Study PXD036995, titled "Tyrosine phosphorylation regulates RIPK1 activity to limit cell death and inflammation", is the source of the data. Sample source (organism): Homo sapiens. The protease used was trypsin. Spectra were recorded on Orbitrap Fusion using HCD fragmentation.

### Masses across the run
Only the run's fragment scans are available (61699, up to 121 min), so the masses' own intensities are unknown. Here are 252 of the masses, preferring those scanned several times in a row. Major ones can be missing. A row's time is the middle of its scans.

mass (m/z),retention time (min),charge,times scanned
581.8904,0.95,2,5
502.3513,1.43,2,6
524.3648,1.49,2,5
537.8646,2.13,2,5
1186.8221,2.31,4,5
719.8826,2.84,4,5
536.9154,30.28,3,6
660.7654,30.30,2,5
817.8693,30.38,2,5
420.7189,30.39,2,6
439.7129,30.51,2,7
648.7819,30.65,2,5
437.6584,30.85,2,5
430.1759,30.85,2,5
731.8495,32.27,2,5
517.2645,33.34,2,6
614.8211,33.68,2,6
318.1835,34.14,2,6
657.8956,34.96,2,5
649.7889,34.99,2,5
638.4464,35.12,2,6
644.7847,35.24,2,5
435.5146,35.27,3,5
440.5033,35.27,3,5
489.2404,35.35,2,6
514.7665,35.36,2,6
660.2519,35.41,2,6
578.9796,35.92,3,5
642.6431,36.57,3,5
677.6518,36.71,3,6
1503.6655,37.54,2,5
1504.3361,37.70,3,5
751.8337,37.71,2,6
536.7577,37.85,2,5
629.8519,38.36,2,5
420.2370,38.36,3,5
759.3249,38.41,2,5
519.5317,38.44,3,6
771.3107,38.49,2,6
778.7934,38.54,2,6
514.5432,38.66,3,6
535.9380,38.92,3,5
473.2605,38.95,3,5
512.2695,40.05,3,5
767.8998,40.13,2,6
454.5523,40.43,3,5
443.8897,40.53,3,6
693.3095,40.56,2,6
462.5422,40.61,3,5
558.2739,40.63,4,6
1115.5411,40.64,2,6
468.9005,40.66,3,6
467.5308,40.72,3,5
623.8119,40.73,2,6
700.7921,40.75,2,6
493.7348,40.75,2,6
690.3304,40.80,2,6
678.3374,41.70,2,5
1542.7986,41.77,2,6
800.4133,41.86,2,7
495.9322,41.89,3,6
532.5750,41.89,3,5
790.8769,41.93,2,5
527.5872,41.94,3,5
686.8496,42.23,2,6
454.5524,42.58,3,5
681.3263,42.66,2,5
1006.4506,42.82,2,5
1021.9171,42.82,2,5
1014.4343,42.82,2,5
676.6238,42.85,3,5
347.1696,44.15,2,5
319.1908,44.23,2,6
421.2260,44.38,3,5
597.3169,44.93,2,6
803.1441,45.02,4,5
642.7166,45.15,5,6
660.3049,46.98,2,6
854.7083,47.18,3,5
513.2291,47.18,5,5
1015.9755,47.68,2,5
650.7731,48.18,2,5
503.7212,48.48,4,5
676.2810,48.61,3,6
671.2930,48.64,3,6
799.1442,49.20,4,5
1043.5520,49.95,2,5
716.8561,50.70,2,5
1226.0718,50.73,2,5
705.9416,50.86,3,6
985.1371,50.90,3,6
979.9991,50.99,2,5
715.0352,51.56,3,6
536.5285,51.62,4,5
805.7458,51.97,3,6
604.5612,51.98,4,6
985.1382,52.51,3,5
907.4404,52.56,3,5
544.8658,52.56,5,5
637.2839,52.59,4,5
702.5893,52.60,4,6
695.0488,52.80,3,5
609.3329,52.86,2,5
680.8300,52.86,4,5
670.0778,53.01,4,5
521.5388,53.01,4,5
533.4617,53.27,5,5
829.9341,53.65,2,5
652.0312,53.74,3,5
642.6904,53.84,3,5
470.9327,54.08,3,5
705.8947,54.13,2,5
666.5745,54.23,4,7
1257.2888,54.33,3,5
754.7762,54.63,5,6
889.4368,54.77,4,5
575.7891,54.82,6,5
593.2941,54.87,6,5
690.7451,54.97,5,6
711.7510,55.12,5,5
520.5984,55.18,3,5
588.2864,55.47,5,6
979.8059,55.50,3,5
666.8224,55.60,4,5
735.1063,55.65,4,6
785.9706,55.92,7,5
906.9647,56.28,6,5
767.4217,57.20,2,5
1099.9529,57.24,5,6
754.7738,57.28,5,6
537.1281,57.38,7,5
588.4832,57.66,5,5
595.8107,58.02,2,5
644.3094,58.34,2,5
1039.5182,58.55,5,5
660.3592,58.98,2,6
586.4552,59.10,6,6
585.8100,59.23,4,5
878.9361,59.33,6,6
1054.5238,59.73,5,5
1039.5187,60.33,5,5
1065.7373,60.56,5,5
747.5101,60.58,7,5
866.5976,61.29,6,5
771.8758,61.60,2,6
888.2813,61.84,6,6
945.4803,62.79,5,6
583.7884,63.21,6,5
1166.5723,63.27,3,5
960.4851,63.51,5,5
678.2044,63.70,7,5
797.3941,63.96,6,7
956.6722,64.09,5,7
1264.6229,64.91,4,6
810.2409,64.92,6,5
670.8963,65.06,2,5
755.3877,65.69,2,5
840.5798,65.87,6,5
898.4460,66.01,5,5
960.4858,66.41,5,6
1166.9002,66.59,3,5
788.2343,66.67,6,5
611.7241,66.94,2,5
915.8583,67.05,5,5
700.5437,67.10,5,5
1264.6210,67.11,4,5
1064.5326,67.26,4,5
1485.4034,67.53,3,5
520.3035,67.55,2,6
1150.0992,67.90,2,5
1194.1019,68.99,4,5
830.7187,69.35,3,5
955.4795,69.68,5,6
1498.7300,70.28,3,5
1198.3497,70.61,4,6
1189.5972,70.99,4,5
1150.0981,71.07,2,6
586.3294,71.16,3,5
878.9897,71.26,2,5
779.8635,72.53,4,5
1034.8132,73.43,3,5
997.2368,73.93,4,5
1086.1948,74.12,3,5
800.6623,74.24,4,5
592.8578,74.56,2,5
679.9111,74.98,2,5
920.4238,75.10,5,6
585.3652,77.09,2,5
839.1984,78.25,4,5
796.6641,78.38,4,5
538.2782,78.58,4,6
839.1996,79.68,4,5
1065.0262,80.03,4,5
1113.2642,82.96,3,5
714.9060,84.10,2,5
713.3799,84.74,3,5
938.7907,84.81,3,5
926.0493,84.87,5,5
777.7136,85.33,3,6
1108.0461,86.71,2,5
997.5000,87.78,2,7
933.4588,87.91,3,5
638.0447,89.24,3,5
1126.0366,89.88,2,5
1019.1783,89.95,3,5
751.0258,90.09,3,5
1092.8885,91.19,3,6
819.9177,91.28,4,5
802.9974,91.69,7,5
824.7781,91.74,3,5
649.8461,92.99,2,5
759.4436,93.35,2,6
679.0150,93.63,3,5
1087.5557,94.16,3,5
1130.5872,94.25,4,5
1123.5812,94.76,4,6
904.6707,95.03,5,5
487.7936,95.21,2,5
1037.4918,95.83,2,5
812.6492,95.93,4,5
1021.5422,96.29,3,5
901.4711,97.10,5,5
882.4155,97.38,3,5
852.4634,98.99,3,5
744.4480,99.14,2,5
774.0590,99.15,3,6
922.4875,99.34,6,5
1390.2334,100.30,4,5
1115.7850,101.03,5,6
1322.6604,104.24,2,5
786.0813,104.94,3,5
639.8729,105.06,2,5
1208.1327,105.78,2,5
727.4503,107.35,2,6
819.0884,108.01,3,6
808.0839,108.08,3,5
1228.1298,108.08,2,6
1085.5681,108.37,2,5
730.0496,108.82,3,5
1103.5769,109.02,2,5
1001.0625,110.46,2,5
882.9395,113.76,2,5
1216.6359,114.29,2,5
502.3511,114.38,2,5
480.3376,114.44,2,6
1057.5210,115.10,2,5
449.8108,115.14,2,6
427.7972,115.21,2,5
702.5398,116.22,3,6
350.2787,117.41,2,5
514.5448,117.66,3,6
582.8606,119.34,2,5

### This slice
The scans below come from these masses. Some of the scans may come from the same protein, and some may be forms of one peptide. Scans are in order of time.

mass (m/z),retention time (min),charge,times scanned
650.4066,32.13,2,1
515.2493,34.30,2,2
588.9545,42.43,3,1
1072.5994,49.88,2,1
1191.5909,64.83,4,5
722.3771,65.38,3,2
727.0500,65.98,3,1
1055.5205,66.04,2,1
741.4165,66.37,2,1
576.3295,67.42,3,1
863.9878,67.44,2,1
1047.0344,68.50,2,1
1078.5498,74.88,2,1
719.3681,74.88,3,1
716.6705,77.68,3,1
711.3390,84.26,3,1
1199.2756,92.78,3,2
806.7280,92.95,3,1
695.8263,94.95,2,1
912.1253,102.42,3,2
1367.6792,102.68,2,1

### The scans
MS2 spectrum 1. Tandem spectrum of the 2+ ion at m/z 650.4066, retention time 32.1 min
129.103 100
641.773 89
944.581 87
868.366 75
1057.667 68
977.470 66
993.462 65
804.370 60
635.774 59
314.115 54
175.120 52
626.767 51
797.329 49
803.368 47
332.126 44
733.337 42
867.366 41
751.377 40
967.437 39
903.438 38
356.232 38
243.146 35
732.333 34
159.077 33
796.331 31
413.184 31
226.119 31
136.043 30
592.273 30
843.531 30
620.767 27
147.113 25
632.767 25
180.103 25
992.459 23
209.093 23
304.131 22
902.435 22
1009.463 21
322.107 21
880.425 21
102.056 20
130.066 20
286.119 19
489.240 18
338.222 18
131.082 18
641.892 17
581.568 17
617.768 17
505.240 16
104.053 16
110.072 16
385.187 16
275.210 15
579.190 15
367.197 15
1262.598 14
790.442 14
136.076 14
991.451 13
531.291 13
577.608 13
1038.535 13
Peptide: NKLTGEVVALKK (0.90)
Source protein: Cyclin-dependent kinase 2 (CDK2, P24941)
Peak identities: [(147.113, "y1"), (275.210, "y2"), (843.531, "y8"), (944.581, "y9"), (1057.667, "y10"), (243.146, "b2"), (356.232, "b3"), (129.103, "y1-H2O"), (226.119, "b2-NH3"), (338.222, "b3-H2O"), (641.892, "prec-NH3++"), (102.056, "Imm-E")]

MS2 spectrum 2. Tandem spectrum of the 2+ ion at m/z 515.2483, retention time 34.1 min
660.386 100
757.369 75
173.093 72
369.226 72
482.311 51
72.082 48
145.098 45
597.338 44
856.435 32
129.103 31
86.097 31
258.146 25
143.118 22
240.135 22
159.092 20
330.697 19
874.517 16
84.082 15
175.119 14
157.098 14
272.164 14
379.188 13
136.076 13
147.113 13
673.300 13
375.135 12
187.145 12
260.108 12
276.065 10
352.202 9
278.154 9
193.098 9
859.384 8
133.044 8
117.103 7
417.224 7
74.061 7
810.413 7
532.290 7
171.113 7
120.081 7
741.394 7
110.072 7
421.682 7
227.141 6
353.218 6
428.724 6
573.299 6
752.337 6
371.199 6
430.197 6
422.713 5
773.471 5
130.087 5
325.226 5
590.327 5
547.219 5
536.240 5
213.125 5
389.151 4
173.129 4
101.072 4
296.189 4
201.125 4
Peptide: GLWHEEMK (0.99)
Source protein: Ribonucleoside-diphosphate reductase large subunit (RRM1, P23921)
Peak identities: [(147.113, "y1"), (278.154, "y2"), (536.240, "y4"), (673.300, "y5"), (859.384, "y6"), (430.197, "y6++"), (171.113, "b2"), (752.337, "b6"), (129.103, "y1-H2O"), (130.087, "y1-NH3"), (260.108, "y4-NH3++"), (421.682, "y6-NH3++"), (143.118, "a2"), (84.082, "Imm-K-NH3"), (86.097, "Imm-L/I"), (110.072, "Imm-H"), (159.092, "Imm-W")]
Another precursor seems to contribute: TAVC[Carbamidomethyl]DIPPR (2+), giving b2 173.093, y1 175.119, b3 272.164, y3 369.226, y4 482.311, b5 547.219, y5 597.338, y6 757.369, y7 856.435

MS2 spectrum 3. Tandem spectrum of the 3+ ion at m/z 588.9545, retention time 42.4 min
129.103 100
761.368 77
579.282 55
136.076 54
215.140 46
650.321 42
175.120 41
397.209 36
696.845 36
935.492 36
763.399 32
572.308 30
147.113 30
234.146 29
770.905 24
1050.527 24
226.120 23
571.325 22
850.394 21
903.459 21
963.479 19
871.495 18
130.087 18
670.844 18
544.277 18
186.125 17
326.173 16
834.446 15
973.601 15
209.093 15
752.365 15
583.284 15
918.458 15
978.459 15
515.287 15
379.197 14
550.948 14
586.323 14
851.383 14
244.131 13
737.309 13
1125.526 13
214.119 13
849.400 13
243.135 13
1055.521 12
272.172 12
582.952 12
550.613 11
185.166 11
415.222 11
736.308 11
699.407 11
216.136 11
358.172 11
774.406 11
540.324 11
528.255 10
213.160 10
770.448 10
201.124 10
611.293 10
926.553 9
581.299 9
Peptide: DKETSRDEFIFYSK (0.90)
Source protein: Uridine-cytidine kinase-like 1 (UCKL1, Q9NWZ5)
Peak identities: [(147.113, "y1"), (234.146, "y2"), (397.209, "y3"), (544.277, "y4"), (696.845, "y11++"), (761.368, "y12++"), (550.613, "y13+++"), (244.131, "b2"), (611.293, "b10++"), (129.103, "y1-H2O"), (130.087, "y1-NH3"), (379.197, "y3-H2O"), (752.365, "y12-H2O++"), (226.120, "b2-H2O"), (216.136, "a2"), (582.952, "prec-H2O+++"), (583.284, "prec-NH3+++"), (136.076, "Imm-Y"), (550.948, "y13+++ 13C")]

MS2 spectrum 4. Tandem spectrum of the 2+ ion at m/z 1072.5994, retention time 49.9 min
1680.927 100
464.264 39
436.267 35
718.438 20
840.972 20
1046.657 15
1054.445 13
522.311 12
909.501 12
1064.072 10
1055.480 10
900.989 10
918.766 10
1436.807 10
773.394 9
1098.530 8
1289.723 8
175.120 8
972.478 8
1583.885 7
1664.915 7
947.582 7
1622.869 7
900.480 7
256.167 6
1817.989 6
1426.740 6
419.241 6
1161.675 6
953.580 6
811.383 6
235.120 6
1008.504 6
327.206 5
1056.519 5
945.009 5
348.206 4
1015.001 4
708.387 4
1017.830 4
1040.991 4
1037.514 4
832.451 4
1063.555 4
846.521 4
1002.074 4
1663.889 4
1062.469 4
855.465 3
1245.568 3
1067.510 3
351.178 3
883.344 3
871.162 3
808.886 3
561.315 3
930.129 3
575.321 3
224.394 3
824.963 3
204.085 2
Peptide: AALAHPFFQDVTKPVPHLR (0.99)
Source protein: Cyclin-dependent kinase 2 (CDK2, P24941)
Peak identities: [(175.120, "y1"), (522.311, "y4"), (718.438, "y6"), (846.521, "y7"), (947.582, "y8"), (1046.657, "y9"), (1161.675, "y10"), (1289.723, "y11"), (1436.807, "y12"), (1583.885, "y13"), (1680.927, "y14"), (840.972, "y14++"), (1817.989, "y15"), (909.501, "y15++"), (945.009, "y16++"), (256.167, "b3"), (327.206, "b4"), (464.264, "b5"), (561.315, "b6"), (708.387, "b7"), (855.465, "b8"), (1098.530, "b10"), (1426.740, "b13"), (1622.869, "b15"), (1663.889, "y14-NH3"), (832.451, "y14-NH3++"), (900.480, "y15-H2O++"), (900.989, "y15-NH3++"), (436.267, "a5"), (1064.072, "prec-NH3++"), (235.120, "internal-HP"), (348.206, "internal-PHL"), (419.241, "internal-LAHP")]

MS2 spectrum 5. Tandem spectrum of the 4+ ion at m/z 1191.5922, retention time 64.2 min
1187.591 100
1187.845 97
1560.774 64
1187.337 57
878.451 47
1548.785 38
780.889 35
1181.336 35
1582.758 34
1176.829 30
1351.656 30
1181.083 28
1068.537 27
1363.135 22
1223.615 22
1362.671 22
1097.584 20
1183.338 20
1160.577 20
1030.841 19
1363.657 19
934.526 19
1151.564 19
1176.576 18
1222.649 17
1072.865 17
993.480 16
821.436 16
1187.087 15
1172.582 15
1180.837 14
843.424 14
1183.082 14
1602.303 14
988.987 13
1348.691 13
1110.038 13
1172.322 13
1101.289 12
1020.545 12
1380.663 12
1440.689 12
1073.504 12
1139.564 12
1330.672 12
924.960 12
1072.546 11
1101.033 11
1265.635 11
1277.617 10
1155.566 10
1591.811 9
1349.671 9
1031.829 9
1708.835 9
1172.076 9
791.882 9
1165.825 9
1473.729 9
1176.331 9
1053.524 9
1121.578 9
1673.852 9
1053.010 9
Peptide: unknown

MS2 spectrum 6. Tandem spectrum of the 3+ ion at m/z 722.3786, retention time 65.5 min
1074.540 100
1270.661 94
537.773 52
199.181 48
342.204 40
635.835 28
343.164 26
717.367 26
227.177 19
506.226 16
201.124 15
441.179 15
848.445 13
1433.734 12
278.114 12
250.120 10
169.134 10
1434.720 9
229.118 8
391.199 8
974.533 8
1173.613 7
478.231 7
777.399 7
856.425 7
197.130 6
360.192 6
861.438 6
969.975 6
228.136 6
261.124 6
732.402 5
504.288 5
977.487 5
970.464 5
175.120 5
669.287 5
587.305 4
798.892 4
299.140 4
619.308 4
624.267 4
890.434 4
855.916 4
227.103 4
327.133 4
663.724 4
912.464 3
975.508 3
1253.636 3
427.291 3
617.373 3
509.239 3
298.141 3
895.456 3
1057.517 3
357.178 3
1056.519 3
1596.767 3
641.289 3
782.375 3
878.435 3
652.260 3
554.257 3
Peptide: IIDINYYPVPEAC[Carbamidomethyl]LSNKR (0.99)
Source protein: Ribonucleoside-diphosphate reductase large subunit (RRM1, P23921)
Peak identities: [(175.120, "y1"), (504.288, "y4"), (617.373, "y5"), (777.399, "y6"), (848.445, "y7"), (977.487, "y8"), (1074.540, "y9"), (537.773, "y9++"), (1173.613, "y10"), (587.305, "y10++"), (1270.661, "y11"), (635.835, "y11++"), (1433.734, "y12"), (717.367, "y12++"), (798.892, "y13++"), (855.916, "y14++"), (912.464, "y15++"), (969.975, "y16++"), (227.177, "b2"), (342.204, "b3"), (732.402, "b6"), (895.456, "b7"), (1056.519, "y9-H2O"), (1057.517, "y9-NH3"), (1253.636, "y11-NH3"), (878.435, "b7-NH3"), (199.181, "a2"), (169.134, "internal-PV-CO"), (197.130, "internal-PV"), (201.124, "internal-LS"), (227.103, "internal-PE"), (228.136, "internal-IN"), (229.118, "internal-ID"), (250.120, "internal-NY-CO"), (261.124, "internal-YP"), (278.114, "internal-NY"), (298.141, "internal-PEA"), (299.140, "internal-YY-CO"), (327.133, "internal-YY"), (343.164, "internal-DIN"), (360.192, "internal-YPV"), (391.199, "internal-INY"), (441.179, "internal-NYY"), (506.226, "internal-DINY"), (856.425, "y14++ 13C")]

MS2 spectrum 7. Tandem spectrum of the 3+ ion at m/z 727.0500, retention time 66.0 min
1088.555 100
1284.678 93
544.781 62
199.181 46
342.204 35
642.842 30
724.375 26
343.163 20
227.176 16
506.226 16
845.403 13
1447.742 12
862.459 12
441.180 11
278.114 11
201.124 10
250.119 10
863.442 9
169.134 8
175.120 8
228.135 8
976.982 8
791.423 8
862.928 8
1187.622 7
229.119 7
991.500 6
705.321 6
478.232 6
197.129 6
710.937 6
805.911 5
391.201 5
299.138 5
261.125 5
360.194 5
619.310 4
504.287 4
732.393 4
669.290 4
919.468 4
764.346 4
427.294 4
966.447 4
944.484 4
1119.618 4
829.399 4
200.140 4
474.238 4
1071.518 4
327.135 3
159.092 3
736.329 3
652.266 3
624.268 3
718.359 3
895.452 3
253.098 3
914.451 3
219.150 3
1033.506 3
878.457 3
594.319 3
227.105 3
Compared with scan 6, this peptide measures about 14.01 Da heavier. The peaks in common include that scan's b2, b3, b6, b7, y1 and y4. Shifted by that mass, divided by the ion's charge: scan 6's y6 to 791.423, y7 to 862.459, y8 to 991.500, y9 to 1088.555, y9++ to 544.781.
Peptide: IIDINYYPVPEAC[Propionamide]LSNKR (0.75)
Source protein: Ribonucleoside-diphosphate reductase large subunit (RRM1, P23921), if the peptide is right
Peak identities: [(175.120, "y1"), (504.287, "y4"), (791.423, "y6"), (862.459, "y7"), (991.500, "y8"), (1088.555, "y9"), (544.781, "y9++"), (1187.622, "y10"), (594.319, "y10++"), (1284.678, "y11"), (642.842, "y11++"), (1447.742, "y12"), (724.375, "y12++"), (805.911, "y13++"), (862.928, "y14++"), (919.468, "y15++"), (976.982, "y16++"), (227.176, "b2"), (342.204, "b3"), (732.393, "b6"), (895.452, "b7"), (1071.518, "y9-NH3"), (199.181, "a2"), (169.134, "internal-PV-CO"), (197.129, "internal-PV"), (200.140, "internal-IN-CO"), (201.124, "internal-LS"), (227.105, "internal-PE"), (228.135, "internal-IN"), (229.119, "internal-ID"), (250.119, "internal-NY-CO"), (261.125, "internal-YP"), (278.114, "internal-NY"), (299.138, "internal-YY-CO"), (327.135, "internal-YY"), (343.163, "internal-DIN"), (360.194, "internal-YPV"), (391.201, "internal-INY"), (441.180, "internal-NYY"), (506.226, "internal-DINY")]

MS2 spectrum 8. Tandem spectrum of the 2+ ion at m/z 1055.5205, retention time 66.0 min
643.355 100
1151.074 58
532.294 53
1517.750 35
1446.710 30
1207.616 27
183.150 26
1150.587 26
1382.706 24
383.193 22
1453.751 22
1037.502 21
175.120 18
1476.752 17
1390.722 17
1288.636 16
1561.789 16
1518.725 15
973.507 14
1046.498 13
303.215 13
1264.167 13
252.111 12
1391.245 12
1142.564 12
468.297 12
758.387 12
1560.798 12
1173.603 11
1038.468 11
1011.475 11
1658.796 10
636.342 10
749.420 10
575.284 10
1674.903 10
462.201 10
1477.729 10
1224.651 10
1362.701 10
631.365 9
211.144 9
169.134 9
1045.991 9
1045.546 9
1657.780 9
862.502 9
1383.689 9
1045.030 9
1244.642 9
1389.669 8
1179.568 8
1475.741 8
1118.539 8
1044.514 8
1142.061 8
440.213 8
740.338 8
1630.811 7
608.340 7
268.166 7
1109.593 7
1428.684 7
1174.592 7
Peptide: ATGSYIAGTNGNSN[Deamidated]GLVPM[Oxidation]LR (0.40) / ATGSYIAGTN[Deamidated]GNSNGLVPM[Oxidation]LR (0.30) / ATGSYIAGTNGN[Deamidated]SNGLVPM[Oxidation]LR (0.10)
The doubt is over which residue is modified.
Source protein: Ribonucleoside-diphosphate reductase large subunit (RRM1, P23921), if the peptide is right
Peak identities, assuming the first: [(175.120, "y1"), (532.294, "y4"), (631.365, "y5"), (1174.592, "y11"), (1288.636, "y12"), (1446.710, "y14"), (1517.750, "y15"), (1630.811, "y16"), (468.297, "y4-CH4SO"), (1382.706, "y14-CH4SO"), (1428.684, "y14-H2O"), (1453.751, "y15-CH4SO"), (462.201, "b5-H2O"), (575.284, "b6-H2O"), (1657.780, "b18-H2O"), (1658.796, "b18-H2O 13C")]

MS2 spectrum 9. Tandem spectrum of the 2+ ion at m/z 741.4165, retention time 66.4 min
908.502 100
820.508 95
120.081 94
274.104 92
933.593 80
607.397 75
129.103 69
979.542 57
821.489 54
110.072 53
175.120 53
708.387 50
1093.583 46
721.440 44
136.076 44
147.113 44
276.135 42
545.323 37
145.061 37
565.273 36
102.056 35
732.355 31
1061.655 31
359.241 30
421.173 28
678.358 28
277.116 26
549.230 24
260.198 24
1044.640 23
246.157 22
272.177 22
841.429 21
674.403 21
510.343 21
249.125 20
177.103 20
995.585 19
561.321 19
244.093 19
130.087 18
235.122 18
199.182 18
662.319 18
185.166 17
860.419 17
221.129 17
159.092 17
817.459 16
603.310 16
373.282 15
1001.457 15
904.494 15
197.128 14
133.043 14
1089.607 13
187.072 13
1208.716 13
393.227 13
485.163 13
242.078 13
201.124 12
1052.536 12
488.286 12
Peptide: SGEFQIVNPHLLK (0.99)
Source protein: Ribonucleoside-diphosphate reductase large subunit (RRM1, P23921)
Peak identities: [(147.113, "y1"), (260.198, "y2"), (373.282, "y3"), (510.343, "y4"), (607.397, "y5"), (721.440, "y6"), (820.508, "y7"), (933.593, "y8"), (1061.655, "y9"), (1208.716, "y10"), (145.061, "b2"), (274.104, "b3"), (421.173, "b4"), (549.230, "b5"), (662.319, "b6"), (129.103, "y1-H2O"), (130.087, "y1-NH3"), (603.310, "b11-NH3++"), (187.072, "internal-GE"), (235.122, "internal-PH"), (276.135, "internal-FQ"), (488.286, "internal-FQIV"), (102.056, "Imm-E"), (110.072, "Imm-H"), (120.081, "Imm-F")]

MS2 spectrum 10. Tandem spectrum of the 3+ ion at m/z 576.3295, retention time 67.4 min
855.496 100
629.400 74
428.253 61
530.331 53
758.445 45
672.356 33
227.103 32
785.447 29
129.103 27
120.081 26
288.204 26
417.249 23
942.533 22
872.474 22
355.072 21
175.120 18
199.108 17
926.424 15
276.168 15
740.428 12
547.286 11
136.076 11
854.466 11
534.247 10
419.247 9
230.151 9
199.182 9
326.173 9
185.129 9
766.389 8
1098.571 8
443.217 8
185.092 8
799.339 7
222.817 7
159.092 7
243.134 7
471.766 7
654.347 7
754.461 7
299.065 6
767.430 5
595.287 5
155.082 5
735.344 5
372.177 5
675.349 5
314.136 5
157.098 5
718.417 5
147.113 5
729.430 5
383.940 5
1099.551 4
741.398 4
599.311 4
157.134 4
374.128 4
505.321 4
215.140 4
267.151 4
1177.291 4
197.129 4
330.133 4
Peptide: TKLEEALSPEVLELR (0.98)
Source protein: BolA-like protein 1 (BOLA1, Q9Y3E2)
Peak identities: [(175.120, "y1"), (288.204, "y2"), (417.249, "y3"), (530.331, "y4"), (629.400, "y5"), (758.445, "y6"), (855.496, "y7"), (428.253, "y7++"), (942.533, "y8"), (471.766, "y8++"), (230.151, "b2"), (672.356, "b6"), (785.447, "b7"), (872.474, "b8"), (1098.571, "b10"), (740.428, "y6-H2O"), (419.247, "y7-H2O++"), (654.347, "b6-H2O"), (767.430, "b7-H2O"), (854.466, "b8-H2O"), (157.098, "internal-SP-CO"), (157.134, "internal-AL-CO"), (185.092, "internal-SP"), (185.129, "internal-AL"), (199.108, "internal-PE-CO"), (215.140, "internal-LE-CO"), (227.103, "internal-PE"), (243.134, "internal-LE"), (314.136, "internal-SPE"), (326.173, "internal-PEV"), (330.133, "internal-EEA"), (372.177, "internal-LEE"), (443.217, "internal-LEEA")]

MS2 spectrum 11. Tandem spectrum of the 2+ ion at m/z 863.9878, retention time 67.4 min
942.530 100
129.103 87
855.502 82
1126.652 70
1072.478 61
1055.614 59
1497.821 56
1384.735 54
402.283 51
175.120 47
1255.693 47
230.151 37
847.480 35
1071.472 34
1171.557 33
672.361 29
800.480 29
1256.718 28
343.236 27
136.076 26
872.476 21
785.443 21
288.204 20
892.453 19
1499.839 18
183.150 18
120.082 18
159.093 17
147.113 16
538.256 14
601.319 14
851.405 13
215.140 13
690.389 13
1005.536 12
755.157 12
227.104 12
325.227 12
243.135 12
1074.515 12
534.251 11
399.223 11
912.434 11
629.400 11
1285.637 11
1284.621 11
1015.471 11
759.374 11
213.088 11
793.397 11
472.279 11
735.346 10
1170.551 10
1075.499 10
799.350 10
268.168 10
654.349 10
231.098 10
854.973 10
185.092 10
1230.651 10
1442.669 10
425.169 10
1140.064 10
The same neutral mass as scan 10, in a different charge state and at about the same time. Recurring here: that scan's b6, b7, b8, y1, y2, y5, y7 and y8.
Peptide: TKLEEALSPEVLELR (0.99)
Source protein: BolA-like protein 1 (BOLA1, Q9Y3E2)
Peak identities: [(175.120, "y1"), (288.204, "y2"), (629.400, "y5"), (855.502, "y7"), (942.530, "y8"), (1055.614, "y9"), (1126.652, "y10"), (1255.693, "y11"), (1384.735, "y12"), (1497.821, "y13"), (230.151, "b2"), (343.236, "b3"), (472.279, "b4"), (601.319, "b5"), (672.361, "b6"), (785.443, "b7"), (872.476, "b8"), (325.227, "b3-H2O"), (654.349, "b6-H2O"), (185.092, "internal-SP"), (215.140, "internal-LE-CO"), (227.104, "internal-PE"), (243.135, "internal-LE")]

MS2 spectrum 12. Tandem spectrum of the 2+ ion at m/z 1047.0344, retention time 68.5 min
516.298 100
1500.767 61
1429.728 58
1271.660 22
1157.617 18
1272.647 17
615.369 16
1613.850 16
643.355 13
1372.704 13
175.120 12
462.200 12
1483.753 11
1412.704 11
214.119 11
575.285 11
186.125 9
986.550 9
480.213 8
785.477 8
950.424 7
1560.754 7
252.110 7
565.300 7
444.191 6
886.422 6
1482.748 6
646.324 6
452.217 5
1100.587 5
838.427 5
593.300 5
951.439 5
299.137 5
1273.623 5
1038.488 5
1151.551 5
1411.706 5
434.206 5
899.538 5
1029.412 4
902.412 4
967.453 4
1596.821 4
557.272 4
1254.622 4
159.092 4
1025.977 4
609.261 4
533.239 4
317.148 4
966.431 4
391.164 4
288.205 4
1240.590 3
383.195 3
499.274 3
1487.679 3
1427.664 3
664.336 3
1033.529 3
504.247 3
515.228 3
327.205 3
Peptide: ATGSYIAGTNGNSNGLVPMLR (0.99)
Source protein: Ribonucleoside-diphosphate reductase large subunit (RRM1, P23921)
Peak identities: [(175.120, "y1"), (288.205, "y2"), (516.298, "y4"), (615.369, "y5"), (785.477, "y7"), (986.550, "y9"), (1100.587, "y10"), (1157.617, "y11"), (1271.660, "y12"), (1372.704, "y13"), (1429.728, "y14"), (1500.767, "y15"), (1613.850, "y16"), (317.148, "b4"), (480.213, "b5"), (593.300, "b6"), (664.336, "b7"), (499.274, "y4-NH3"), (1254.622, "y12-NH3"), (1411.706, "y14-H2O"), (1412.704, "y14-NH3"), (1482.748, "y15-H2O"), (1483.753, "y15-NH3"), (1596.821, "y16-NH3"), (299.137, "b4-H2O"), (462.200, "b5-H2O"), (575.285, "b6-H2O"), (646.324, "b7-H2O"), (452.217, "a5"), (565.300, "a6")]

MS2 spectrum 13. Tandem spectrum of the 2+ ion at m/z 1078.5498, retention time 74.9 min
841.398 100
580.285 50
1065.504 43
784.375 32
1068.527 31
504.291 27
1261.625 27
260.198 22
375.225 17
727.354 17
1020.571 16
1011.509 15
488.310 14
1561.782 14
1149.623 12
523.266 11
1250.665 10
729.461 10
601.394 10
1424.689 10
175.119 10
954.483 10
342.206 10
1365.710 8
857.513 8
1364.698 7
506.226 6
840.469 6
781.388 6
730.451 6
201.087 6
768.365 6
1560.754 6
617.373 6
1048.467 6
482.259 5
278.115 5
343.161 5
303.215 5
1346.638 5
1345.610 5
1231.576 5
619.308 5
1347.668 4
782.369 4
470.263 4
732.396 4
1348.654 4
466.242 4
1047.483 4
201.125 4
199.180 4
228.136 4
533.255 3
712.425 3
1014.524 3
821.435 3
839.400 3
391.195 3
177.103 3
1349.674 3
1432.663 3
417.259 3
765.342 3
Against scan 6, this peptide measures about 9.03 Da lighter. Recurring here: that scan's b3, b6, y1, y4 and y5. Moved by the same mass, divided by the ion's charge: scan 6's y6 to 768.365, y7 to 839.400, y9 to 1065.504, y9++ to 533.255, y11 to 1261.625.
Peptide: IIDINYYPVPEAC[Trioxidation]LSNKR (0.90)
Source protein: Ribonucleoside-diphosphate reductase large subunit (RRM1, P23921)
Peak identities: [(175.119, "y1"), (303.215, "y2"), (417.259, "y3"), (504.291, "y4"), (617.373, "y5"), (768.365, "y6"), (839.400, "y7"), (1065.504, "y9"), (533.255, "y9++"), (1261.625, "y11"), (1424.689, "y12"), (342.206, "b3"), (732.396, "b6"), (1047.483, "y9-H2O"), (1048.467, "y9-NH3"), (199.180, "a2"), (343.161, "internal-DIN"), (506.226, "internal-DINY")]

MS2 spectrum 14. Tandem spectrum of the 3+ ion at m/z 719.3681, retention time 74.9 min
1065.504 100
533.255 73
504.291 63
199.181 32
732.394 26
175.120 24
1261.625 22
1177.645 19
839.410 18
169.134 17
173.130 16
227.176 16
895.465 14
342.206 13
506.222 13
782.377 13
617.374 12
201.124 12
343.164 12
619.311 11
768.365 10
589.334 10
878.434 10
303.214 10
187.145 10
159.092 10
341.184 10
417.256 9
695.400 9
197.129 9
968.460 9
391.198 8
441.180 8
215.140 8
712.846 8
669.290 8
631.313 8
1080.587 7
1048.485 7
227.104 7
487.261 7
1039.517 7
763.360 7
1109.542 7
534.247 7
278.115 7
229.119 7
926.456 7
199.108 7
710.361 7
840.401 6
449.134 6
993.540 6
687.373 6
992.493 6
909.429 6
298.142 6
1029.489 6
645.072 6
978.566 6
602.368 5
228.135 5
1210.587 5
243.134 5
The same neutral mass as scan 13, at another charge and at about the same time. Shared peaks include that scan's y3, y4, y5, y6, y7, y9, y9++ and y11.
Peptide: IIDINYYPVPEAC[Trioxidation]LSNKR (0.90)
Source protein: Ribonucleoside-diphosphate reductase large subunit (RRM1, P23921)
Peak identities: [(175.120, "y1"), (303.214, "y2"), (417.256, "y3"), (504.291, "y4"), (617.374, "y5"), (768.365, "y6"), (839.410, "y7"), (968.460, "y8"), (1065.504, "y9"), (533.255, "y9++"), (1261.625, "y11"), (631.313, "y11++"), (712.846, "y12++"), (227.176, "b2"), (342.206, "b3"), (732.394, "b6"), (895.465, "b7"), (992.493, "b8"), (487.261, "y4-NH3"), (1048.485, "y9-NH3"), (878.434, "b7-NH3"), (199.181, "a2"), (169.134, "internal-PV-CO"), (173.130, "internal-LS-CO"), (197.129, "internal-PV"), (199.108, "internal-PE-CO"), (201.124, "internal-LS"), (227.104, "internal-PE"), (228.135, "internal-IN"), (229.119, "internal-ID"), (278.115, "internal-NY"), (298.142, "internal-PEA"), (343.164, "internal-DIN"), (391.198, "internal-INY"), (441.180, "internal-NYY"), (449.134, "internal-PEAC[Trioxidation]")]

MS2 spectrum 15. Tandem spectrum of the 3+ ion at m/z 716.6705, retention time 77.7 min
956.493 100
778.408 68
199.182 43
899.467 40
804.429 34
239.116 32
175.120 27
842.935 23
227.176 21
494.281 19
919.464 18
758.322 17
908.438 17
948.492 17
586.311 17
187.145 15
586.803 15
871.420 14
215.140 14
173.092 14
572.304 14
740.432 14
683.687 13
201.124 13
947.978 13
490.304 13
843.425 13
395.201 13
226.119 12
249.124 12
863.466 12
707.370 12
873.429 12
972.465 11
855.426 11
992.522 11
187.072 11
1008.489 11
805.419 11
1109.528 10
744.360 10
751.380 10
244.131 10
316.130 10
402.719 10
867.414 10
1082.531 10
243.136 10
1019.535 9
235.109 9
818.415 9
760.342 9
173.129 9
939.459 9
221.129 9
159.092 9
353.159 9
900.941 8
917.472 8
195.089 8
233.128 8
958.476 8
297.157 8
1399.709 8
Peptide: LC[Carbamidomethyl]YGLNM[Oxidation]DFVDPAQITM[Oxidation]K (0.60)
Source protein: Ribonucleoside-diphosphate reductase large subunit (RRM1, P23921), if the peptide is right
Peak identities: [(395.201, "y3"), (707.370, "y6"), (804.429, "y7"), (402.719, "y7++"), (919.464, "y8"), (740.432, "y7-CH4SO")]

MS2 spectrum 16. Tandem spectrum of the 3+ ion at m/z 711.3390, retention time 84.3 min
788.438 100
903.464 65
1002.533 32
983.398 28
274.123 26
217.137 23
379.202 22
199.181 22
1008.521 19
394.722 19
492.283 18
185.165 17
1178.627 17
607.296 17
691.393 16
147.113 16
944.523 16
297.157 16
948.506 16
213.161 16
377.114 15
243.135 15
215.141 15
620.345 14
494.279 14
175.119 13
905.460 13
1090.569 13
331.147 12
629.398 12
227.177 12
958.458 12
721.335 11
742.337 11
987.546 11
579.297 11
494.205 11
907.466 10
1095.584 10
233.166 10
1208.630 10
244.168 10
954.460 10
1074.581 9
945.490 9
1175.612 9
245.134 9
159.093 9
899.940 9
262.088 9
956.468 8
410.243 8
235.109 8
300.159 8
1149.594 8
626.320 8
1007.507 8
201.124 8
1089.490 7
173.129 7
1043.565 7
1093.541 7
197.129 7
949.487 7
Peptide: LC[Carbamidomethyl]YGLNM[Oxidation]DFVDPAQITMK (0.99)
Source protein: Ribonucleoside-diphosphate reductase large subunit (RRM1, P23921)
Peak identities: [(147.113, "y1"), (379.202, "y3"), (492.283, "y4"), (620.345, "y5"), (788.438, "y7"), (394.722, "y7++"), (903.464, "y8"), (1002.533, "y9"), (1149.594, "y10"), (274.123, "b2"), (494.205, "b4"), (607.296, "b5"), (721.335, "b6"), (983.398, "b8"), (579.297, "a5"), (197.129, "internal-IT-H2O"), (215.141, "internal-IT"), (262.088, "internal-NM[Oxidation]"), (297.157, "internal-PAQ"), (377.114, "internal-NM[Oxidation]D"), (410.243, "internal-PAQI")]

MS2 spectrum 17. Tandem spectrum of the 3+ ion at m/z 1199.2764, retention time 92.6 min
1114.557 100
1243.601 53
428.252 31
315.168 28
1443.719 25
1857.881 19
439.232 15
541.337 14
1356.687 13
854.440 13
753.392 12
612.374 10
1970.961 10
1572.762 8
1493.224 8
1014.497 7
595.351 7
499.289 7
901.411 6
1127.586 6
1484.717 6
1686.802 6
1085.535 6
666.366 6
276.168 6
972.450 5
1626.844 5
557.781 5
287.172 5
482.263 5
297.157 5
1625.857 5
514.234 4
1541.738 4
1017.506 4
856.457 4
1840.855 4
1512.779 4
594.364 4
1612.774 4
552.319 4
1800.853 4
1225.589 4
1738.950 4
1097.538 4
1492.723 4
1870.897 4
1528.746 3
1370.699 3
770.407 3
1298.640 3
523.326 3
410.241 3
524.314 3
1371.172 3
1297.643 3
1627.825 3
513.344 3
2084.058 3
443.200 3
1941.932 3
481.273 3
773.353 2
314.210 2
Peptide: NSLLIAPM[Oxidation]PTASTAQILGNNESIEPYTSNIYTR (0.99)
Source protein: Ribonucleoside-diphosphate reductase large subunit (RRM1, P23921)
Peak identities: [(276.168, "y2"), (439.232, "y3"), (552.319, "y4"), (666.366, "y5"), (753.392, "y6"), (854.440, "y7"), (1017.506, "y8"), (1114.557, "y9"), (557.781, "y9++"), (1243.601, "y10"), (1356.687, "y11"), (1443.719, "y12"), (1572.762, "y13"), (1686.802, "y14"), (1800.853, "y15"), (1857.881, "y16"), (1970.961, "y17"), (1492.723, "y27++"), (315.168, "b3"), (428.252, "b4"), (541.337, "b5"), (612.374, "b6"), (856.457, "b8"), (1512.779, "b15"), (1625.857, "b16"), (1738.950, "b17"), (1097.538, "y9-NH3"), (1225.589, "y10-H2O"), (1840.855, "y16-NH3"), (297.157, "b3-H2O"), (410.241, "b4-H2O"), (523.326, "b5-H2O"), (524.314, "b5-NH3"), (594.364, "b6-H2O"), (595.351, "b6-NH3"), (287.172, "a3"), (513.344, "a5"), (314.210, "internal-SLL"), (443.200, "internal-PM[Oxidation]PT"), (514.234, "internal-PM[Oxidation]PTA"), (1493.224, "y27++ 13C")]

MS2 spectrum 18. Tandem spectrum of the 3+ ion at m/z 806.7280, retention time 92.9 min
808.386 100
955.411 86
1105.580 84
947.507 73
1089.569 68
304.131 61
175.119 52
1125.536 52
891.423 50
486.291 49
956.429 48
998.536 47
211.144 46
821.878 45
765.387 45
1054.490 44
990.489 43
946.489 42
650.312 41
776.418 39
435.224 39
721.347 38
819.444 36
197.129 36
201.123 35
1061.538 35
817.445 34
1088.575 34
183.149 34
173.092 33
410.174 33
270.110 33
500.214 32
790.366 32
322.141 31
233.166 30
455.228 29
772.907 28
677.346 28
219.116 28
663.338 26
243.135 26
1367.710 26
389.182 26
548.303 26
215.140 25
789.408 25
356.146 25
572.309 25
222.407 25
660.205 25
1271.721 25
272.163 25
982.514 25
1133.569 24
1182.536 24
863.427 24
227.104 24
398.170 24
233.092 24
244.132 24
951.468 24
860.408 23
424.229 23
Peptide: YSALIEVPDGFTAVM[Oxidation]SASTWEK (0.99)
Source protein: Aminopeptidase B (RNPEP, Q9H4A4)
Peak identities: [(650.312, "y5"), (721.347, "y6"), (808.386, "y7"), (955.411, "y8"), (1054.490, "y9"), (1125.536, "y10"), (821.878, "y15++"), (322.141, "b3"), (435.224, "b4"), (548.303, "b5"), (677.346, "b6"), (776.418, "b7"), (790.366, "y7-H2O"), (891.423, "y8-CH4SO"), (990.489, "y9-CH4SO"), (233.092, "b2-H2O"), (304.131, "b3-H2O"), (270.110, "internal-PDG")]

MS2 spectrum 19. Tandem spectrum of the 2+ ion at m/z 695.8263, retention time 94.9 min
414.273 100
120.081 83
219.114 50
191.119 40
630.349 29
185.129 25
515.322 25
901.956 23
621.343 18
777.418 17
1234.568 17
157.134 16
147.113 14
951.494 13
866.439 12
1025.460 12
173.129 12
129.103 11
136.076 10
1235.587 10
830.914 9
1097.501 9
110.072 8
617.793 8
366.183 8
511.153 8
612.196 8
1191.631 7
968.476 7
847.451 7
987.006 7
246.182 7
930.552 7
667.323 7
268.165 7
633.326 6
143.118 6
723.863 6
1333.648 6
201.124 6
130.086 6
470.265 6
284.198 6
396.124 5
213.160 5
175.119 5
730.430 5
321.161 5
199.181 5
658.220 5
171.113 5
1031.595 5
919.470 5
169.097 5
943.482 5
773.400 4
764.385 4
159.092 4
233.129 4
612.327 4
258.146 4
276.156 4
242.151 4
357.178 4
Peptide: AFFPC[Trioxidation]FDTPAVK (0.90)
Source protein: Aminopeptidase B (RNPEP, Q9H4A4)
Peak identities: [(147.113, "y1"), (246.182, "y2"), (414.273, "y4"), (515.322, "y5"), (630.349, "y6"), (777.418, "y7"), (1025.460, "y9"), (219.114, "b2"), (366.183, "b3"), (129.103, "y1-H2O"), (130.086, "y1-NH3"), (191.119, "a2"), (143.118, "internal-AV-CO"), (169.097, "internal-PA"), (171.113, "internal-AV"), (268.165, "internal-PAV"), (396.124, "internal-FPC[Trioxidation]"), (511.153, "internal-PC[Trioxidation]FD"), (612.196, "internal-PC[Trioxidation]FDT"), (120.081, "Imm-F")]

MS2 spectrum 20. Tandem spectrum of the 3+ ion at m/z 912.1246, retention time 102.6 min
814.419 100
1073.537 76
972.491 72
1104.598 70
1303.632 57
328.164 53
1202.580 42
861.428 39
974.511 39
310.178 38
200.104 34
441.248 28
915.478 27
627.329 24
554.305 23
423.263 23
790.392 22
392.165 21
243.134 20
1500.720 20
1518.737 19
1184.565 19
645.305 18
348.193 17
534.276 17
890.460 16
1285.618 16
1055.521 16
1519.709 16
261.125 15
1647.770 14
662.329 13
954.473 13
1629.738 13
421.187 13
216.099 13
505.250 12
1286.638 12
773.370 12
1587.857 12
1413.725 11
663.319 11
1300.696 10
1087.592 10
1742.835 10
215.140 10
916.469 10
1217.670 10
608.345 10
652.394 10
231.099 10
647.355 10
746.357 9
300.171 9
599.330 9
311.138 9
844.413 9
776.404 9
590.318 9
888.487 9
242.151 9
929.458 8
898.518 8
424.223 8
Peptide: AQQLWYAIIESQTETGTPYMLYK (0.99)
Source protein: Ribonucleoside-diphosphate reductase large subunit (RRM1, P23921)
Peak identities: [(310.178, "y2"), (423.263, "y3"), (554.305, "y4"), (814.419, "y6"), (915.478, "y7"), (972.491, "y8"), (1073.537, "y9"), (1202.580, "y10"), (1303.632, "y11"), (1518.737, "y13"), (1647.770, "y14"), (200.104, "b2"), (328.164, "b3"), (441.248, "b4"), (627.329, "b5"), (790.392, "b6"), (861.428, "b7"), (974.511, "b8"), (1087.592, "b9"), (954.473, "y8-H2O"), (1055.521, "y9-H2O"), (1184.565, "y10-H2O"), (1285.618, "y11-H2O"), (1500.720, "y13-H2O"), (1629.738, "y14-H2O"), (1742.835, "y15-H2O"), (311.138, "b3-NH3"), (424.223, "b4-NH3"), (773.370, "b6-NH3"), (844.413, "b7-NH3"), (1286.638, "b11-NH3"), (1413.725, "b12-H2O"), (300.171, "a3"), (599.330, "a5"), (215.140, "internal-IE-CO"), (216.099, "internal-SQ"), (231.099, "internal-TE"), (242.151, "internal-QL"), (243.134, "internal-IE"), (261.125, "internal-PY"), (348.193, "internal-YAI"), (392.165, "internal-PYM"), (421.187, "internal-WYA"), (505.250, "internal-PYML"), (534.276, "internal-LWYA")]

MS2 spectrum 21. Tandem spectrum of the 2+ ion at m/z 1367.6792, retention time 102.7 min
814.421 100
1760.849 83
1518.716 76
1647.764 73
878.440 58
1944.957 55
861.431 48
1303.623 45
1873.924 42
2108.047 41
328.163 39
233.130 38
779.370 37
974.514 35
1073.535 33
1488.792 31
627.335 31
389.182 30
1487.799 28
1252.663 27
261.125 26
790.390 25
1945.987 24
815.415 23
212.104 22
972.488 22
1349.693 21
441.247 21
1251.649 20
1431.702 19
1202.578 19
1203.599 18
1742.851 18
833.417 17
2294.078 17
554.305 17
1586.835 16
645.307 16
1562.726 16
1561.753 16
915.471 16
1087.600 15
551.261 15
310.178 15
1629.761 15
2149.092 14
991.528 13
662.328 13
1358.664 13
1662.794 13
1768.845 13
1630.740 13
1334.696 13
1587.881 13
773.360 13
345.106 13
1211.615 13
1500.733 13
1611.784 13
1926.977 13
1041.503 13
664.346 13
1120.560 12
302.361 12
Same neutral mass as scan 20, in a different charge state and at about the same time. Shared peaks include that scan's y6, y7, y8, y9, y10, y11, y13 and y14.
Peptide: AQQLWYAIIESQTETGTPYMLYK (0.99)
Source protein: Ribonucleoside-diphosphate reductase large subunit (RRM1, P23921)
Peak identities: [(310.178, "y2"), (554.305, "y4"), (814.421, "y6"), (915.471, "y7"), (972.488, "y8"), (1073.535, "y9"), (1202.578, "y10"), (1303.623, "y11"), (1518.716, "y13"), (1647.764, "y14"), (1760.849, "y15"), (1873.924, "y16"), (1944.957, "y17"), (2108.047, "y18"), (2294.078, "y19"), (328.163, "b3"), (441.247, "b4"), (627.335, "b5"), (790.390, "b6"), (861.431, "b7"), (974.514, "b8"), (1087.600, "b9"), (1500.733, "y13-H2O"), (1629.761, "y14-H2O"), (1630.740, "y14-NH3"), (1742.851, "y15-H2O"), (1926.977, "y17-H2O"), (773.360, "b6-NH3"), (1358.664, "prec-H2O++"), (233.130, "internal-PY-CO"), (261.125, "internal-PY")]

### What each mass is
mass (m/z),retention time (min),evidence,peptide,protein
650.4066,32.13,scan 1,NKLTGEVVALKK,CDK2
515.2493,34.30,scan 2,GLWHEEMK,RRM1
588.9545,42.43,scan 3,DKETSRDEFIFYSK,UCKL1
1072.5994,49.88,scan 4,AALAHPFFQDVTKPVPHLR,CDK2
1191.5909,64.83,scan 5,not assigned,-
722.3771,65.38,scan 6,IIDINYYPVPEAC[Carbamidomethyl]LSNKR,RRM1
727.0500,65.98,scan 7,IIDINYYPVPEAC[Propionamide]LSNKR (uncertain),"RRM1, if the peptide is right"
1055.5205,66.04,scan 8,ATGSYIAGTNGNSN[Deamidated]GLVPM[Oxidation]LR (only a guess),"RRM1, if the peptide is right"
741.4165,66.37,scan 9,SGEFQIVNPHLLK,RRM1
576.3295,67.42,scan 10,TKLEEALSPEVLELR,BOLA1
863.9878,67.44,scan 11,TKLEEALSPEVLELR,BOLA1
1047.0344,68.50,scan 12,ATGSYIAGTNGNSNGLVPMLR,RRM1
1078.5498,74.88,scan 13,IIDINYYPVPEAC[Trioxidation]LSNKR,RRM1
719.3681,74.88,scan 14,IIDINYYPVPEAC[Trioxidation]LSNKR,RRM1
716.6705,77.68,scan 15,LC[Carbamidomethyl]YGLNM[Oxidation]DFVDPAQITM[Oxidation]K (uncertain),"RRM1, if the peptide is right"
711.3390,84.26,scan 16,LC[Carbamidomethyl]YGLNM[Oxidation]DFVDPAQITMK,RRM1
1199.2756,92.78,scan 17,NSLLIAPM[Oxidation]PTASTAQILGNNESIEPYTSNIYTR,RRM1
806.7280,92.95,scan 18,YSALIEVPDGFTAVM[Oxidation]SASTWEK,RNPEP
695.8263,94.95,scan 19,AFFPC[Trioxidation]FDTPAVK,RNPEP
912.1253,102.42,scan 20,AQQLWYAIIESQTETGTPYMLYK,RRM1
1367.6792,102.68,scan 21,AQQLWYAIIESQTETGTPYMLYK,RRM1

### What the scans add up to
- Scans 1 and 4: 2 peptides of Cyclin-dependent kinase 2 (CDK2, P24941). These scans cover residues 23-34 and 279-297 of its 298 residues.
- Scans 2, 6, 9, 12, 13, 14, 16, 17, 20 and 21: 7 peptides of Ribonucleoside-diphosphate reductase large subunit (RRM1, P23921). These scans cover residues 25-42, 257-277, 386-408, 480-497, 595-627, 631-643 and 649-656 of its 792 residues. Scans 7, 8 and 15 may belong here too.
- Scans 18 and 19: 2 peptides of Aminopeptidase B (RNPEP, Q9H4A4). These scans cover residues 177-188 and 191-212 of its 650 residues.